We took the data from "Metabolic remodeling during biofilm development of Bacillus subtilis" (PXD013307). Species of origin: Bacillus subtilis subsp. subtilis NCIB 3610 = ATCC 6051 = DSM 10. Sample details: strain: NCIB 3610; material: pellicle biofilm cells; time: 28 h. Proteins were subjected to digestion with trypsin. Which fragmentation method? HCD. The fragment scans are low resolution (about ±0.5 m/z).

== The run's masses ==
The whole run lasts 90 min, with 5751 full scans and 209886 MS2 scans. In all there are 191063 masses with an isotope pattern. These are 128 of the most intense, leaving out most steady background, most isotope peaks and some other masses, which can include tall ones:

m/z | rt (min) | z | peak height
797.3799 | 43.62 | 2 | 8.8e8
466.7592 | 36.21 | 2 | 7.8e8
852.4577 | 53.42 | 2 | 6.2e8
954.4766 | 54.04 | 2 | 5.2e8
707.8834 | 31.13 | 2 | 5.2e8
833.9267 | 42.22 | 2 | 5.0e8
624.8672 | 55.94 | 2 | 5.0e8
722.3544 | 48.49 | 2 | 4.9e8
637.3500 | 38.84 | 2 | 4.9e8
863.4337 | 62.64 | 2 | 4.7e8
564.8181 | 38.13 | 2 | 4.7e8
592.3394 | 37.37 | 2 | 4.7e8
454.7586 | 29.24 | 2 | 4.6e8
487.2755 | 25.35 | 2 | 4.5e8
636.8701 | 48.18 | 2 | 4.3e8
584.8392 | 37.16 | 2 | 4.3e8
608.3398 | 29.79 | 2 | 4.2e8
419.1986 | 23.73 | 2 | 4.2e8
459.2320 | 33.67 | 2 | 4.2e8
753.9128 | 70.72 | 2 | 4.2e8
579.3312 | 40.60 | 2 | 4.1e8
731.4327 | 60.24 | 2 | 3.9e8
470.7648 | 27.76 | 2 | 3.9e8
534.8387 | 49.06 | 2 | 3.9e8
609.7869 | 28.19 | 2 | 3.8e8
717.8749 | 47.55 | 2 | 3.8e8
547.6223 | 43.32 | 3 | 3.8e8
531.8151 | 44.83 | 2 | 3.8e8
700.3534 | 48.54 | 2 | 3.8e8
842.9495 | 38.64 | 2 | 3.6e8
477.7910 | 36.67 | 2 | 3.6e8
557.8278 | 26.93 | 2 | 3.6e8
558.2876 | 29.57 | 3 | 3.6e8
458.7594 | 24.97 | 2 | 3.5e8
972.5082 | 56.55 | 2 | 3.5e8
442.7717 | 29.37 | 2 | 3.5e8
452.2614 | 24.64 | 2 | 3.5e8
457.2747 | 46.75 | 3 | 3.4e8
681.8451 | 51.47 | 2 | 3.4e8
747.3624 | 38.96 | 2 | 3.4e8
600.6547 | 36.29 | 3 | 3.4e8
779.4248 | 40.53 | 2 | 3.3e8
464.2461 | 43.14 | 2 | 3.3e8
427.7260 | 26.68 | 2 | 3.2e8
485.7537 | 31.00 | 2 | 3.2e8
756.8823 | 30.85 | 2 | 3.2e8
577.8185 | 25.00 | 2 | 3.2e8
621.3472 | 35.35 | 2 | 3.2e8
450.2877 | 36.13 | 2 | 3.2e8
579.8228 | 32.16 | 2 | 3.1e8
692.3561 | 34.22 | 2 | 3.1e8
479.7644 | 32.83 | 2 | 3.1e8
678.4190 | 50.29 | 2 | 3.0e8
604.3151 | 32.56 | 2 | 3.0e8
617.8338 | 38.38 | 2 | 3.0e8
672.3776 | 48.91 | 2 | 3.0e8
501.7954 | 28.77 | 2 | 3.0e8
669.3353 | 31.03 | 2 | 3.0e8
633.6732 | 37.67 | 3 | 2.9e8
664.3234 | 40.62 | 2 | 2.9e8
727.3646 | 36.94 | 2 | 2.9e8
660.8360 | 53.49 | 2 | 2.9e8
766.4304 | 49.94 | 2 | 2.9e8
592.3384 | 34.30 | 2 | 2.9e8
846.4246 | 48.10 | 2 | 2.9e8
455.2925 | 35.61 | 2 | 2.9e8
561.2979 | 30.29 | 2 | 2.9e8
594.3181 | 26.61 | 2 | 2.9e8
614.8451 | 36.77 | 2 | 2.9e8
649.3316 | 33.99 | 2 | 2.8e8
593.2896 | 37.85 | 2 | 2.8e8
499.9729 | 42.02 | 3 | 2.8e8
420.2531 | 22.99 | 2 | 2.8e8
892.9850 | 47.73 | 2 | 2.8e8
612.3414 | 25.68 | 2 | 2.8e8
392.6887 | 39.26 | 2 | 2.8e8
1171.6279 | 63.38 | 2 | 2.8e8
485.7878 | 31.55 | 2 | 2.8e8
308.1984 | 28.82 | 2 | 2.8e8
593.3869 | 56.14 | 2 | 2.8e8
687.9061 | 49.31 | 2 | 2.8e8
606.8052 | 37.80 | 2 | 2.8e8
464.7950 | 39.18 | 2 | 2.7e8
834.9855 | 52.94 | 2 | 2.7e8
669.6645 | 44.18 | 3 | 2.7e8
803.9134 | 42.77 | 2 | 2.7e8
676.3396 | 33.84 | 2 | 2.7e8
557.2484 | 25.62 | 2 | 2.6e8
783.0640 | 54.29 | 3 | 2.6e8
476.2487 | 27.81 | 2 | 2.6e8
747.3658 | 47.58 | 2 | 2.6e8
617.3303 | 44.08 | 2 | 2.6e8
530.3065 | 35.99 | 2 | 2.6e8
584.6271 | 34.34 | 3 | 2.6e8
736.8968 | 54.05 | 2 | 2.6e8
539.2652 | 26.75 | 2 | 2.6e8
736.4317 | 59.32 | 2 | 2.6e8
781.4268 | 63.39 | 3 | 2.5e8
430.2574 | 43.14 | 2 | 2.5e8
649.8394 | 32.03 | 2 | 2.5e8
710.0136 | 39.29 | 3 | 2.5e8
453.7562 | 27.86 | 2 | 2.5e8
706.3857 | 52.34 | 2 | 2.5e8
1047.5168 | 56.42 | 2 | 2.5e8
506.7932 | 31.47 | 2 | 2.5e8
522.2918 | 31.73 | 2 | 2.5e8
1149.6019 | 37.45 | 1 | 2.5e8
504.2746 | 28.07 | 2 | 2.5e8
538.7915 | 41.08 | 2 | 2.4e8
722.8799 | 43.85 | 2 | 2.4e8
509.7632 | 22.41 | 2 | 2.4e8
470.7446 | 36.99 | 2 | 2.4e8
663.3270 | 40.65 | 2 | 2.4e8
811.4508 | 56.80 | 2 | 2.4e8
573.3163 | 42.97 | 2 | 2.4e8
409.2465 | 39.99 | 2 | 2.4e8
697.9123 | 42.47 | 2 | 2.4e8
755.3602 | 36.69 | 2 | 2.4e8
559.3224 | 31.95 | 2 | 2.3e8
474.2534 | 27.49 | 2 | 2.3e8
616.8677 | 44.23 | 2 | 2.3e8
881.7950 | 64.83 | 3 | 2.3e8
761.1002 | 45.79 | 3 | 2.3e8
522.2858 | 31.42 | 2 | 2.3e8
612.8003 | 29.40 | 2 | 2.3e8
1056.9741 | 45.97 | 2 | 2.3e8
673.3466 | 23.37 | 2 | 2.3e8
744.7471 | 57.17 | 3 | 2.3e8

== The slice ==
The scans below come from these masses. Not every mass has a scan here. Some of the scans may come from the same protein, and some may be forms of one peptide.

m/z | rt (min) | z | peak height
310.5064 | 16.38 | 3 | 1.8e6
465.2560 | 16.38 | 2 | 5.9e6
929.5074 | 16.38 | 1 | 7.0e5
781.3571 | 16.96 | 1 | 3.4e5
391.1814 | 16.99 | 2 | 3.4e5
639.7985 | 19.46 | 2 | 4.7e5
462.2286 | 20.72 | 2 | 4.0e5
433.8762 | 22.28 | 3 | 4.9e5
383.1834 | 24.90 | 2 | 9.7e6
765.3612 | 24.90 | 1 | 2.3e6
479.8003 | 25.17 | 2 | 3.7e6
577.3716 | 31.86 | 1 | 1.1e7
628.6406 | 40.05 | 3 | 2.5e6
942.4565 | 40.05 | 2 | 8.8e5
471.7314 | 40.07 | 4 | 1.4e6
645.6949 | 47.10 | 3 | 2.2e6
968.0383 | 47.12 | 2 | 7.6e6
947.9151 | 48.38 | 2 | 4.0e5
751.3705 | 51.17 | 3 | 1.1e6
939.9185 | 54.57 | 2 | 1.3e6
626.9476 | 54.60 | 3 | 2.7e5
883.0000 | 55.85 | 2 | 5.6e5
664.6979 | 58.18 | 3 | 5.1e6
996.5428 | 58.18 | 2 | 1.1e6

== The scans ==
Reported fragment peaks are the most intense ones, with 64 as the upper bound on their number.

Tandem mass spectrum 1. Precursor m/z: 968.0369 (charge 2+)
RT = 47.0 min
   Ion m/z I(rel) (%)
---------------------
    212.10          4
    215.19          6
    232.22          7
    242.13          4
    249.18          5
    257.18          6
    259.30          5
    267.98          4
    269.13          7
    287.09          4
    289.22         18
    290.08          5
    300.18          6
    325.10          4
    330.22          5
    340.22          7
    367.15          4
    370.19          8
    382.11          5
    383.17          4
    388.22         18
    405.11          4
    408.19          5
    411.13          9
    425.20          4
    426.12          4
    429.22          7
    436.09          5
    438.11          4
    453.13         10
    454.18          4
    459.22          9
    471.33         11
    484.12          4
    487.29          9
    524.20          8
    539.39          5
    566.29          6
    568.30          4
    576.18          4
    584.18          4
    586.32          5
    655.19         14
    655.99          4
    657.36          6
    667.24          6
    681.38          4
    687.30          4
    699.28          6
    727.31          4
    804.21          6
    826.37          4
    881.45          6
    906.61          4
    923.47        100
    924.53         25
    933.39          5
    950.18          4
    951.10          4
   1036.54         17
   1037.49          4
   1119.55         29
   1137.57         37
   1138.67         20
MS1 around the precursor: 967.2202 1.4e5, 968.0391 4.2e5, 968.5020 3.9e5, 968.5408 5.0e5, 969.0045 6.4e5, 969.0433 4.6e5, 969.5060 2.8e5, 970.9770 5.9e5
Peptide call: LAGQTIDVTLPGNPVAVGGR
Probability correct: 0.99
Marked peaks: 232.22 -> y(2); 242.13 -> b(3); 289.22 -> y(3); 388.22 -> y(4); 453.13 -> b(5)-H2O; 459.22 -> y(5); 471.33 -> b(5); 566.29 -> b(6)-H2O; 655.19 -> y(7); 681.38 -> b(7)-H2O; 699.28 -> b(7); 826.37 -> y(9); 881.45 -> b(9)-H2O; 923.47 -> y(10); 924.53 -> y(10) isotope; 1036.54 -> y(11); 1037.49 -> y(11) isotope; 1119.55 -> y(12)-H2O; 1137.57 -> y(12); 1138.67 -> y(12) isotope

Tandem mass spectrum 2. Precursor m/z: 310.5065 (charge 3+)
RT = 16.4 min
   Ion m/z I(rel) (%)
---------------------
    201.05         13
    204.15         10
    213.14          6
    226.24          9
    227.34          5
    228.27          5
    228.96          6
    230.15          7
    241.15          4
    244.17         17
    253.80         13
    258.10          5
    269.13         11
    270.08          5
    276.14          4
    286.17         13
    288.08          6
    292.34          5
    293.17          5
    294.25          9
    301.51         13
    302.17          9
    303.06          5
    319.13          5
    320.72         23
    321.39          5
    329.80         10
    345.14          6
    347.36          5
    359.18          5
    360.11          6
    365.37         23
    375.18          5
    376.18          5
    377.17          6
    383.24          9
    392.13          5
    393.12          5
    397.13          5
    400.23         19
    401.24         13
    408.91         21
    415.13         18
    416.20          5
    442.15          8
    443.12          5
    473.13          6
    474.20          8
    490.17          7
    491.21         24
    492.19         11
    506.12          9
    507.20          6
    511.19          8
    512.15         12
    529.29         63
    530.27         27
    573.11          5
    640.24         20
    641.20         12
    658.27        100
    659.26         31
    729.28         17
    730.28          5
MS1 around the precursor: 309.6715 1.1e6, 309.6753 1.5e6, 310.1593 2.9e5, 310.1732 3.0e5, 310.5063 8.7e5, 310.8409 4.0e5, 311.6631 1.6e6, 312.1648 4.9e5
Peptide call: LSAEERPK
Probability correct: 0.99
Marked peaks: 201.05 -> b(2) or b(4)^2+; 244.17 -> y(2) or a(3); 329.80 -> y(5)^2+; 365.37 -> y(6)^2+; 400.23 -> y(3); 408.91 -> y(7)^2+; 529.29 -> y(4); 658.27 -> y(5); 659.26 -> y(5) isotope; 729.28 -> y(6); 730.28 -> y(6) isotope

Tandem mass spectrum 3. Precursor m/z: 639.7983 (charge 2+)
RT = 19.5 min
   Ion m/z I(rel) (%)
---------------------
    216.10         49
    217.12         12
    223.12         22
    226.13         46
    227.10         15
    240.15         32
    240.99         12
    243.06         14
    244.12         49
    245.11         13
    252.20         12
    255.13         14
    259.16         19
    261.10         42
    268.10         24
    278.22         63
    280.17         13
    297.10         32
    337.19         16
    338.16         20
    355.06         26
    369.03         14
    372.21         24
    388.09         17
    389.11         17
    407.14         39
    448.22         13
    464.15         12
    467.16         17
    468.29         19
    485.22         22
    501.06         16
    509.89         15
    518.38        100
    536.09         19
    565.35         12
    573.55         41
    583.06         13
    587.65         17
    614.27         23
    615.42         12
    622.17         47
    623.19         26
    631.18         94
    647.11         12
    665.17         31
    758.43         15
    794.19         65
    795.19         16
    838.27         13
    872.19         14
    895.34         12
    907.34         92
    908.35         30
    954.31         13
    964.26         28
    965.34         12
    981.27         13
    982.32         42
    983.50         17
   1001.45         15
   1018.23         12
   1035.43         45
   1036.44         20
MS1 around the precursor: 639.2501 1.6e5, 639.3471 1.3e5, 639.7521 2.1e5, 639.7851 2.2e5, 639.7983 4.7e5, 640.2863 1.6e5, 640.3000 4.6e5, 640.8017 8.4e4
Peptide call: NEKLEEEEMK
Probability correct: 0.99
Marked peaks: 216.10 -> a(2); 226.13 -> b(2)-H2O; 244.12 -> b(2); 278.22 -> y(2); 355.06 -> b(3)-NH3; 372.21 -> b(3); 407.14 -> y(3); 467.16 -> b(4)-H2O; 468.29 -> b(4)-NH3; 485.22 -> b(4); 518.38 -> y(8)^2+; 536.09 -> y(4); 614.27 -> b(5); 615.42 -> b(5) isotope; 631.18 -> prec-H2O^2+; 665.17 -> y(5); 794.19 -> y(6); 795.19 -> y(6) isotope; 872.19 -> b(7); 907.34 -> y(7); 908.35 -> y(7) isotope; 1001.45 -> b(8); 1035.43 -> y(8); 1036.44 -> y(8) isotope

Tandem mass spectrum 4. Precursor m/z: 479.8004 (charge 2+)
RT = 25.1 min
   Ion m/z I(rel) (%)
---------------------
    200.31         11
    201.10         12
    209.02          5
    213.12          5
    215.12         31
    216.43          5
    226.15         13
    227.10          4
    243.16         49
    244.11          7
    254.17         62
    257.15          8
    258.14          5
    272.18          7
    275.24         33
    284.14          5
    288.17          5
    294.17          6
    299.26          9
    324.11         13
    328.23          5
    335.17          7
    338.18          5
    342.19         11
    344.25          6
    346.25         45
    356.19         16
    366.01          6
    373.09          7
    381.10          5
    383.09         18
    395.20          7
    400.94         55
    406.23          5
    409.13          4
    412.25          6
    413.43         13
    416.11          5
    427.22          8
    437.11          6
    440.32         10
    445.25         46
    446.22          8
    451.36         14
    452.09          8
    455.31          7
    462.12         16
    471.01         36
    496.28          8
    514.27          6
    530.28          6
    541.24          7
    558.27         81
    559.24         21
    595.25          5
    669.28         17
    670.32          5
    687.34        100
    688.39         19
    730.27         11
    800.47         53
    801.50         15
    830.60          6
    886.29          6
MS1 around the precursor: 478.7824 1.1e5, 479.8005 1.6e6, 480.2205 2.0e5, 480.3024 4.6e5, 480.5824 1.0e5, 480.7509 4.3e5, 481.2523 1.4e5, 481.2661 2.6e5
Peptide call: GTLELVAKK
Probability correct: 0.99
Marked peaks: 254.17 -> b(3)-H2O; 257.15 -> y(2)-H2O; 272.18 -> b(3); 275.24 -> y(2); 328.23 -> y(3)-H2O; 344.25 -> y(6)^2+; 346.25 -> y(3); 383.09 -> b(4)-H2O; 400.94 -> y(7)^2+ or b(4); 445.25 -> y(4); 446.22 -> y(4) isotope; 451.36 -> y(8)^2+; 471.01 -> prec-H2O^2+; 496.28 -> b(5)-H2O; 514.27 -> b(5); 541.24 -> y(5)-NH3; 558.27 -> y(5); 559.24 -> y(5) isotope; 595.25 -> b(6)-H2O; 669.28 -> y(6)-H2O; 687.34 -> y(6); 688.39 -> y(6) isotope; 800.47 -> y(7); 801.50 -> y(7) isotope

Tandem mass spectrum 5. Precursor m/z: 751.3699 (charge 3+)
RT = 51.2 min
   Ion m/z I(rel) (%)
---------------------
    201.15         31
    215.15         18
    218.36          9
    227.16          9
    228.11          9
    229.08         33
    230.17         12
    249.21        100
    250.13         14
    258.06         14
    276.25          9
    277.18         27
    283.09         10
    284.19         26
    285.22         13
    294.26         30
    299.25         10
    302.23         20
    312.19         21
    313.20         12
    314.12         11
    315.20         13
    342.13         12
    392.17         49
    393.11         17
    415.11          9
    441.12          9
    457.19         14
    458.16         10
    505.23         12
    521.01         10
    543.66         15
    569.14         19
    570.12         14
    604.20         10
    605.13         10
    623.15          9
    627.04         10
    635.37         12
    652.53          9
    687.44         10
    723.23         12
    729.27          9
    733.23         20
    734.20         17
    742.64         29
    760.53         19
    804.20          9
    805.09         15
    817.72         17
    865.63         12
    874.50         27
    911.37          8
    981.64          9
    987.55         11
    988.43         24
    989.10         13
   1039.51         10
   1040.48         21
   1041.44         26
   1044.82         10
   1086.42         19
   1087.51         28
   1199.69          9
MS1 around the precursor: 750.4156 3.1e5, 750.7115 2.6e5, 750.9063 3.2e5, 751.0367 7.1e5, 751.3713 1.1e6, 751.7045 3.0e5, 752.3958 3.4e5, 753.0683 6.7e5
Peptide call: no peptide assigned

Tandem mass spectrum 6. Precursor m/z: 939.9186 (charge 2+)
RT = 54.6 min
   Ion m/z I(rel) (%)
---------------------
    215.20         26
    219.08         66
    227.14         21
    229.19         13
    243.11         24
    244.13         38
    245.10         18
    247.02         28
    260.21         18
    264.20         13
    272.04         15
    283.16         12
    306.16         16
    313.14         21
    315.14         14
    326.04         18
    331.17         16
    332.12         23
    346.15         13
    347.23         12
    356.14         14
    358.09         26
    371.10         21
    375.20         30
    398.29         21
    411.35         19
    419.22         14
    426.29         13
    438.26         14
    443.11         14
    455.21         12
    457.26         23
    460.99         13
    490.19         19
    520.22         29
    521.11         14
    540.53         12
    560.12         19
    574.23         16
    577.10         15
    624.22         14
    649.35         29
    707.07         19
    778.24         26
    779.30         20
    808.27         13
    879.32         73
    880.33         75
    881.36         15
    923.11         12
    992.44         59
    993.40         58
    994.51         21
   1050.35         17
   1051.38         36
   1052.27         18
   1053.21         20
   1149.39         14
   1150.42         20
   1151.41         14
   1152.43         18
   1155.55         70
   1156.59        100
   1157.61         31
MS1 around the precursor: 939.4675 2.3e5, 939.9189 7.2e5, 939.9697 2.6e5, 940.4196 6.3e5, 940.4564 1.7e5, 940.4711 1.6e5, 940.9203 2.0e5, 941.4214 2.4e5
Peptide call: DMQDSFYITEETLMR
Probability correct: 0.99
Marked peaks: 219.08 -> a(2); 247.02 -> b(2); 306.16 -> y(2); 358.09 -> b(3)-NH3; 375.20 -> b(3); 419.22 -> y(3); 490.19 -> b(4); 520.22 -> y(4); 560.12 -> b(5)-NH3; 577.10 -> b(5); 649.35 -> y(5); 778.24 -> y(6); 879.32 -> y(7); 992.44 -> y(8); 1155.55 -> y(9)

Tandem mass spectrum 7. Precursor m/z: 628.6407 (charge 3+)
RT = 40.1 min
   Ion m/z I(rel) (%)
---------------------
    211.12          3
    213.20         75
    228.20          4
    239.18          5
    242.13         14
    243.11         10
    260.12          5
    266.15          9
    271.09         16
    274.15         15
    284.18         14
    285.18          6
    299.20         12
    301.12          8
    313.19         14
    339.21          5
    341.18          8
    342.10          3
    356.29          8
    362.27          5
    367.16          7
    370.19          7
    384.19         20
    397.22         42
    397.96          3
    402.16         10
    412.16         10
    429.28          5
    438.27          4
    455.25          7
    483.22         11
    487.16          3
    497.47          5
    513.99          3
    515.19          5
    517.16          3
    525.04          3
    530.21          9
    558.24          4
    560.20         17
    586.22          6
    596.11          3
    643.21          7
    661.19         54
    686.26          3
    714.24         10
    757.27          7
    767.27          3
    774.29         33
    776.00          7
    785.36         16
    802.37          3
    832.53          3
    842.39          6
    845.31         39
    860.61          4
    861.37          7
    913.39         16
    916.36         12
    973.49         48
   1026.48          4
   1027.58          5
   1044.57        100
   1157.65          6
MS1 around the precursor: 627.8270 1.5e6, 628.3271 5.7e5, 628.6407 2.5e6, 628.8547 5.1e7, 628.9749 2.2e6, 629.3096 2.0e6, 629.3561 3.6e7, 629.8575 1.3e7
Peptide call: YGIDDIRHFYTNDVR
Probability correct: 0.90
Marked peaks: 274.15 -> y(2); 384.19 -> y(6)^2+; 586.22 -> y(5)-H2O; 661.19 -> y(10)^2+; 776.00 -> y(12)^2+; 832.53 -> y(13)^2+

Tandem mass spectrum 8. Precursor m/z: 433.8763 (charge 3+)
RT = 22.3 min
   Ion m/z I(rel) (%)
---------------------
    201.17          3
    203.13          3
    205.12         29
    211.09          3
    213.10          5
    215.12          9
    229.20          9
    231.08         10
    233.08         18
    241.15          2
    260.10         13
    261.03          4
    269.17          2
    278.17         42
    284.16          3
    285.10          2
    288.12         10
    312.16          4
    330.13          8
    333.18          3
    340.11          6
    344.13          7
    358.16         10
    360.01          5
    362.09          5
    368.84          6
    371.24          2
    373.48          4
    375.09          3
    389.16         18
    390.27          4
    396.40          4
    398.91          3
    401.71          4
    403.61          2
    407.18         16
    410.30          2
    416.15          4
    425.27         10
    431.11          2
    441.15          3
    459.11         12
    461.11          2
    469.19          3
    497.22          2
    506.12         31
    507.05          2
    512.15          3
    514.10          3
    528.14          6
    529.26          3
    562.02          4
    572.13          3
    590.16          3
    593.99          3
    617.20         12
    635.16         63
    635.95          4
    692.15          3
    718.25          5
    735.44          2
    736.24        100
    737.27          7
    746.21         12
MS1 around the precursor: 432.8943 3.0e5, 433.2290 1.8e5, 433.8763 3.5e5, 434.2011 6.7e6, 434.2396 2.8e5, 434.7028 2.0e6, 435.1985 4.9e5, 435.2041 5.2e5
Peptide call: no confident match

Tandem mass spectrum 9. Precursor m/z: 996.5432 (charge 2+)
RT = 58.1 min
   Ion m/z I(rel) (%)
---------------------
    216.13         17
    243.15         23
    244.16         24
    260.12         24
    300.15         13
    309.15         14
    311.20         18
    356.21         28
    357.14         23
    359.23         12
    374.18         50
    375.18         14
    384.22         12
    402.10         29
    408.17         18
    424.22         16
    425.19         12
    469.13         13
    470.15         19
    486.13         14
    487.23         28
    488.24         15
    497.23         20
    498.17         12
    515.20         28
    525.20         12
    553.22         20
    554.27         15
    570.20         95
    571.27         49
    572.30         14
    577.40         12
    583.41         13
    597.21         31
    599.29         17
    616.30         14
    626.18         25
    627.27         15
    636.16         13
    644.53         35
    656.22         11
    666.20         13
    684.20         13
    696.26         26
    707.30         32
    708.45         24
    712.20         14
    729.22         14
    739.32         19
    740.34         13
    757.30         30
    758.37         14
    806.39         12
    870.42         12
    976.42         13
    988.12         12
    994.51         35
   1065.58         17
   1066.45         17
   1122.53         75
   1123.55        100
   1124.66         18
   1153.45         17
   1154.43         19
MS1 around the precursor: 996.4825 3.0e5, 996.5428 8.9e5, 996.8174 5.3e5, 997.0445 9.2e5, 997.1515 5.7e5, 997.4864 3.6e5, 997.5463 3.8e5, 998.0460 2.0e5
Peptide call: GTGWIEILGAGMVHPNVLK
Probability correct: 0.99
Marked peaks: 216.13 -> b(3); 243.15 -> y(2)-NH3; 260.12 -> y(2); 359.23 -> y(3); 374.18 -> a(4); 402.10 -> b(4); 487.23 -> a(5); 497.23 -> b(5)-H2O; 515.20 -> b(5); 553.22 -> y(5)-NH3; 570.20 -> y(5); 616.30 -> a(6); 626.18 -> b(6)-H2O; 707.30 -> y(6); 729.22 -> a(7); 739.32 -> b(7)-H2O; 757.30 -> b(7); 758.37 -> b(7) isotope; 806.39 -> y(7); 870.42 -> b(8); 994.51 -> y(9); 1065.58 -> y(10); 1122.53 -> y(11)

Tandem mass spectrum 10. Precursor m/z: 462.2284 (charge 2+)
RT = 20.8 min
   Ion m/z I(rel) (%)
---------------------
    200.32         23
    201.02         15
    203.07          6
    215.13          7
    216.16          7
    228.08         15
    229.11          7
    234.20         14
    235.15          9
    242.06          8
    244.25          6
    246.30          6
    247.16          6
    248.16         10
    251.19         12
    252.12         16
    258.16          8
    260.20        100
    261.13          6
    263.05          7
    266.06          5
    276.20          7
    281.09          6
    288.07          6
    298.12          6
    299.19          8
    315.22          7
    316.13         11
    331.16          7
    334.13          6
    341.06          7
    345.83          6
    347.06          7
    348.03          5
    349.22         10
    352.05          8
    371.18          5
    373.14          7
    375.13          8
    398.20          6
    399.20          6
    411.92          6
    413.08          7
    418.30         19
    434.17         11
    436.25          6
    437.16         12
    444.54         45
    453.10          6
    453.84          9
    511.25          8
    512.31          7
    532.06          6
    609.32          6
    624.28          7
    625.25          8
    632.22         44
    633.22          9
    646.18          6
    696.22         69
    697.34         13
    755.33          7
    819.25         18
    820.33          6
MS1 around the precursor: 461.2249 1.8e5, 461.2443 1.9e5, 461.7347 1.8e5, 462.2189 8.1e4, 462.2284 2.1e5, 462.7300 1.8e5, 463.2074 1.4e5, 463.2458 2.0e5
Peptide call: NISM[+15.9949]SDLK
Probability correct: 0.90
Marked peaks: 228.08 -> b(2); 260.20 -> y(2); 298.12 -> b(3)-NH3; 315.22 -> b(3); 375.13 -> y(3); 434.17 -> a(4); 532.06 -> b(5)-NH3; 609.32 -> y(5); 646.18 -> b(6)-H2O; 696.22 -> y(6); 697.34 -> y(6) isotope

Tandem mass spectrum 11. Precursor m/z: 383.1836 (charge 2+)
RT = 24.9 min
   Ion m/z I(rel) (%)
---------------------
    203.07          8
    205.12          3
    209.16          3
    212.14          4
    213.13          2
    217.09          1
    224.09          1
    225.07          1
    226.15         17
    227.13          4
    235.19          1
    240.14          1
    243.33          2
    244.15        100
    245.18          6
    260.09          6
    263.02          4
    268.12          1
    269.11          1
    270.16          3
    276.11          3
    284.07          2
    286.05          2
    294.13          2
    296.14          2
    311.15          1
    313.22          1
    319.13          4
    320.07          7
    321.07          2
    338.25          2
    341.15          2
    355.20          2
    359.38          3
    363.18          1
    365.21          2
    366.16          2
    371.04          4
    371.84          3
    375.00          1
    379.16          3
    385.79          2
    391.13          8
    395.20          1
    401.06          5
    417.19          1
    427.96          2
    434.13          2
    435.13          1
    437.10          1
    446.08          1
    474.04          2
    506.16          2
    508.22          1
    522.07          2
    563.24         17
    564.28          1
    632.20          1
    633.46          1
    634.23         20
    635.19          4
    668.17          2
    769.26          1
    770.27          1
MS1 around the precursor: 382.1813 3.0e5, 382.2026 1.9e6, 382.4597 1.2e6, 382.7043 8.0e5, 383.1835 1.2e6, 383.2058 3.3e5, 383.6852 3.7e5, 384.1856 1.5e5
Peptide call: MAGFDPK
Probability correct: 0.99
Marked peaks: 203.07 -> b(2); 226.15 -> y(2)-H2O; 244.15 -> y(2); 260.09 -> b(3); 379.16 -> a(4); 563.24 -> y(5); 564.28 -> y(5) isotope; 634.23 -> y(6); 635.19 -> y(6) isotope

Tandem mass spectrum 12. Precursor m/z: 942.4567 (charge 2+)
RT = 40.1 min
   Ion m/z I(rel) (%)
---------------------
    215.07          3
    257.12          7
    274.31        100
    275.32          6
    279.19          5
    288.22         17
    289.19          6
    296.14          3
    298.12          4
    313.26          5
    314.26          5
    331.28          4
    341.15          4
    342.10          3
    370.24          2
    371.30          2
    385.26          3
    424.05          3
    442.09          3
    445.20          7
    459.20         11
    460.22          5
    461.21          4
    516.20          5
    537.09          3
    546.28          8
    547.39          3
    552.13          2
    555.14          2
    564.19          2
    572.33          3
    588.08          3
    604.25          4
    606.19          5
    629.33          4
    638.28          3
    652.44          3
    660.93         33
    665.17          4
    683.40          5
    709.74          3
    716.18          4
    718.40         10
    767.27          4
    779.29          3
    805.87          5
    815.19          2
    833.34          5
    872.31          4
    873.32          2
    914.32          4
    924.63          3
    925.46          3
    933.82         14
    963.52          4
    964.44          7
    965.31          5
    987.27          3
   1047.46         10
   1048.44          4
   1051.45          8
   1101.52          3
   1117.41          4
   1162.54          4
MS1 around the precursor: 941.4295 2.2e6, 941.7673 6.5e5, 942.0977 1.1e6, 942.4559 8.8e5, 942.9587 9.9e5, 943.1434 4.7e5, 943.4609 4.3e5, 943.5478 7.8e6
Peptide call: YGIDDIRHFYTNDVR
Probability correct: 0.99
Marked peaks: 257.12 -> y(2)-NH3; 274.31 -> y(2); 546.28 -> b(5)-H2O; 547.39 -> b(5)-H2O isotope; 564.19 -> b(5); 604.25 -> y(5); 660.93 -> y(10)^2+; 718.40 -> y(11)^2+; 767.27 -> y(6); 833.34 -> b(7); 914.32 -> y(7); 1051.45 -> y(8); 1117.41 -> b(9)

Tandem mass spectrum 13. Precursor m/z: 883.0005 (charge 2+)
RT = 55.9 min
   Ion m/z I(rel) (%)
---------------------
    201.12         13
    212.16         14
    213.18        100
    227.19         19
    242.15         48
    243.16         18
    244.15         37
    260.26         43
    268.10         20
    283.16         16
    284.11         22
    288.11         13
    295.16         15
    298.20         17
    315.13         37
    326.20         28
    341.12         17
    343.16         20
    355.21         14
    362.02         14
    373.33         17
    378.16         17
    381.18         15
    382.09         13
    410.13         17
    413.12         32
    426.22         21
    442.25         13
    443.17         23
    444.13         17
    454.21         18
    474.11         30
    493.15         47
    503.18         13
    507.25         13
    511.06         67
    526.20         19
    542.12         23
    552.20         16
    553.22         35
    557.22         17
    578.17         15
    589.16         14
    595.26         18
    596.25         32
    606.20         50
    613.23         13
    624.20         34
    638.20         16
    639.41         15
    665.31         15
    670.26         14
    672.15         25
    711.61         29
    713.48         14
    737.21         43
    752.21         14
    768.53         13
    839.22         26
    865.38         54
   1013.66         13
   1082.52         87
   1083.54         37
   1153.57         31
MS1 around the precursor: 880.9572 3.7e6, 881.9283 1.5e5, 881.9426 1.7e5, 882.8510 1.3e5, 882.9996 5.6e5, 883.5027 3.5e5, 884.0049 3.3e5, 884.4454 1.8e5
Peptide call: LVLQGTAPEWLLEAPK
Probability correct: 0.99
Marked peaks: 213.18 -> b(2); 244.15 -> y(2); 298.20 -> a(3); 315.13 -> y(3); 326.20 -> b(3); 426.22 -> a(4) or y(4)-H2O; 454.21 -> b(4); 493.15 -> y(8)^2+ or b(5)-H2O; 557.22 -> y(5); 595.26 -> b(6)-NH3; 665.31 -> b(7)-H2O; 670.26 -> y(6); 1082.52 -> y(9); 1083.54 -> y(9) isotope; 1153.57 -> y(10)

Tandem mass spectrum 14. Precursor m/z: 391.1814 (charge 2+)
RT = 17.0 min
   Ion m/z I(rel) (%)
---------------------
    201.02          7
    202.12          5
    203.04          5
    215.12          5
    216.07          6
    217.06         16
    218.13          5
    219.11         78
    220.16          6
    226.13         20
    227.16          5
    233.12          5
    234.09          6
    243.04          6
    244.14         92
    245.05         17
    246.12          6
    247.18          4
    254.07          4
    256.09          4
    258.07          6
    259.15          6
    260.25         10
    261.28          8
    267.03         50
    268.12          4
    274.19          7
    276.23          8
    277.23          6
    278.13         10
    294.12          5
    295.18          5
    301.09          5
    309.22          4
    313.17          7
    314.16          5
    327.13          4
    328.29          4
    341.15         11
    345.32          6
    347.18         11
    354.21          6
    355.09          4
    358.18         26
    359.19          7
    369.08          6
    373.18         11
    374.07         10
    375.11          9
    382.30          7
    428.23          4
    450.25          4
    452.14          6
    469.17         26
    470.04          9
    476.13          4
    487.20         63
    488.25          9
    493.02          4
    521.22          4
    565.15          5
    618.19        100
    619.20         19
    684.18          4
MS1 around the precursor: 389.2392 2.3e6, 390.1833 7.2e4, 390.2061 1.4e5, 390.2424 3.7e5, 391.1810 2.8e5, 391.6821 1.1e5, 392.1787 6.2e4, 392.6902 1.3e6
Relative to scan 11, this peptide measures about 16.00 Da heavier. Recurring here: that scan's y(2). Moved by the same mass: scan 11's b(2) to 219.11, b(3) to 276.23.
Peptide call: M[+15.9949]AGFDPK
Probability correct: 0.90
Marked peaks: 201.02 -> b(2)-H2O; 219.11 -> b(2); 226.13 -> y(2)-H2O; 244.14 -> y(2); 258.07 -> b(3)-H2O; 276.23 -> b(3); 341.15 -> y(3)-H2O

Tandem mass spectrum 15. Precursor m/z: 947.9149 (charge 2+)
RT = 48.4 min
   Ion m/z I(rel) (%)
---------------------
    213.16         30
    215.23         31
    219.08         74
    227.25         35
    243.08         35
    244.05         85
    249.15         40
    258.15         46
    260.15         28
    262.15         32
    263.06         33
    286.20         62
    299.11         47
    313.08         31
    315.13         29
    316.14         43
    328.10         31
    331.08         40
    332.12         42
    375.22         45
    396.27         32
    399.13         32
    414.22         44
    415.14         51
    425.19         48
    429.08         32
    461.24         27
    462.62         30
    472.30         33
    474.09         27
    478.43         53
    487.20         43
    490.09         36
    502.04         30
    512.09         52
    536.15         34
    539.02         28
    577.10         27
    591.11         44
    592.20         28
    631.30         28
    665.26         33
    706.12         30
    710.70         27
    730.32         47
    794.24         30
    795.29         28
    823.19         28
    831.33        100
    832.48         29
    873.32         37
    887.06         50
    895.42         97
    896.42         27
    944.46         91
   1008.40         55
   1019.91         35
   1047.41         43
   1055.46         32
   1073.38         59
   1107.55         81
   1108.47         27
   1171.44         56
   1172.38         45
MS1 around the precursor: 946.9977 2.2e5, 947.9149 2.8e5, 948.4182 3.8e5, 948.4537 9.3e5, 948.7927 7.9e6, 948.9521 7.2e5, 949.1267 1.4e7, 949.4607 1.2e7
Compared with scan 6, the neutral mass is about 15.99 Da heavier. Recurring here: that scan's b(3), b(4) and b(5). Moved by the same mass: that scan's y(4) to 536.15, y(5) to 665.26, y(6) to 794.24, y(7) to 895.42, y(8) to 1008.40.
Peptide call: DMQDSFYITEETLM[+15.9949]R
Probability correct: 0.98
Marked peaks: 219.08 -> a(2); 375.22 -> b(3); 490.09 -> b(4); 536.15 -> y(4); 577.10 -> b(5); 665.26 -> y(5); 706.12 -> b(6)-H2O; 794.24 -> y(6); 887.06 -> b(7); 895.42 -> y(7); 896.42 -> y(7) isotope; 1008.40 -> y(8); 1171.44 -> y(9); 1172.38 -> y(9) isotope

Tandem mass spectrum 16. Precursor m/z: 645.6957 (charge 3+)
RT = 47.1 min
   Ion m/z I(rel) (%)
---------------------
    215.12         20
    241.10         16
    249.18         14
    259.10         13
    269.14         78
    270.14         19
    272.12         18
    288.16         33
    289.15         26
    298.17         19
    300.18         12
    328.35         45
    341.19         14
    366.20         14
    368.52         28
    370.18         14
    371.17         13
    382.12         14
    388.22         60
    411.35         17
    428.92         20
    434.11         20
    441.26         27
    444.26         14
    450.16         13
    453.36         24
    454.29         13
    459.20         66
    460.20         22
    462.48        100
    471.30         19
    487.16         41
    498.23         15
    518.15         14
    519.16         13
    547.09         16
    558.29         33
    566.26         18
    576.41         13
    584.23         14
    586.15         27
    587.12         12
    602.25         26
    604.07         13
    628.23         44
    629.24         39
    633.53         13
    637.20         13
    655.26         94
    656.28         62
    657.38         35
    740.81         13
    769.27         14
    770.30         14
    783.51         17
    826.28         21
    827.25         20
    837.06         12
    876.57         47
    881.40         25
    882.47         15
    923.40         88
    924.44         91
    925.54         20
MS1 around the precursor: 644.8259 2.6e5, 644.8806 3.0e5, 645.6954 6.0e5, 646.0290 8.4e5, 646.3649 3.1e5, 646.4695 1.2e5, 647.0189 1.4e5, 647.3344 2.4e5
The same neutral mass as scan 1, in a different charge state and at about the same time. The peaks in common include scan 1's y(3), y(4), y(5), y(7), y(9) and y(10).
Peptide call: LAGQTIDVTLPGNPVAVGGR
Probability correct: 0.99
Marked peaks: 272.12 -> y(3)-NH3; 289.15 -> y(3); 328.35 -> y(7)^2+; 370.18 -> b(4); 388.22 -> y(4); 459.20 -> y(5); 460.20 -> y(5) isotope; 462.48 -> y(10)^2+; 558.29 -> y(6); 566.26 -> b(6)-H2O; 584.23 -> b(6) or b(12)^2+; 655.26 -> y(7); 769.27 -> y(8); 783.51 -> y(16)^2+; 826.28 -> y(9); 881.40 -> b(9)-H2O or b(19)^2+; 923.40 -> y(10)

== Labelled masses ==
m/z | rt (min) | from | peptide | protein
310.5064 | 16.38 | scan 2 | LSAEERPK | pheS
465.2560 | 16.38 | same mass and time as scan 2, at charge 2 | LSAEERPK | pheS
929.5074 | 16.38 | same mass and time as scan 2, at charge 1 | LSAEERPK | pheS
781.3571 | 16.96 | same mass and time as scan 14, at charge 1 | M[+15.9949]AGFDPK | pheS
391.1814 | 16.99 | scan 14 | M[+15.9949]AGFDPK | pheS
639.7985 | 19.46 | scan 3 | NEKLEEEEMK | pheS
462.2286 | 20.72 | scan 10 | NISM[+15.9949]SDLK | pheS
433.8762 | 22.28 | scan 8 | unassigned | -
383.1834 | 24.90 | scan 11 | MAGFDPK | pheS
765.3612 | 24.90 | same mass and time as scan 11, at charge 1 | MAGFDPK | pheS
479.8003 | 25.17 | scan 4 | GTLELVAKK | pheS
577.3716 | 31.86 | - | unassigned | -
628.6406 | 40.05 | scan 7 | YGIDDIRHFYTNDVR | pheS
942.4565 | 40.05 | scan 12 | YGIDDIRHFYTNDVR | pheS
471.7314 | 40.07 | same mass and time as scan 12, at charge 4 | YGIDDIRHFYTNDVR | pheS
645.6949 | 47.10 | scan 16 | LAGQTIDVTLPGNPVAVGGR | pheS
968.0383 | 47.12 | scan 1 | LAGQTIDVTLPGNPVAVGGR | pheS
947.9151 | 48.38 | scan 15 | DMQDSFYITEETLM[+15.9949]R | pheS
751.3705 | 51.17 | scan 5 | unassigned | -
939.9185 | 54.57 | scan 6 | DMQDSFYITEETLMR | pheS
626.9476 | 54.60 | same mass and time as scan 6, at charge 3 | DMQDSFYITEETLMR | pheS
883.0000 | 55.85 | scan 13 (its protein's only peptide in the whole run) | LVLQGTAPEWLLEAPK | yhaO (rests on one peptide)
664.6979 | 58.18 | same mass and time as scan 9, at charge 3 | GTGWIEILGAGMVHPNVLK | pheS
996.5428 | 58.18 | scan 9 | GTGWIEILGAGMVHPNVLK | pheS

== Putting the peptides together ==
- Scans 1, 2, 3, 4, 6, 7, 9, 10, 11, 12, 14, 15 and 16: 9 peptides of Phenylalanine--tRNA ligase alpha subunit (pheS, P17921). These scans cover residues 49-56, 76-85, 88-107, 154-168, 221-237, 278-303 and 322-336 of its 344 residues.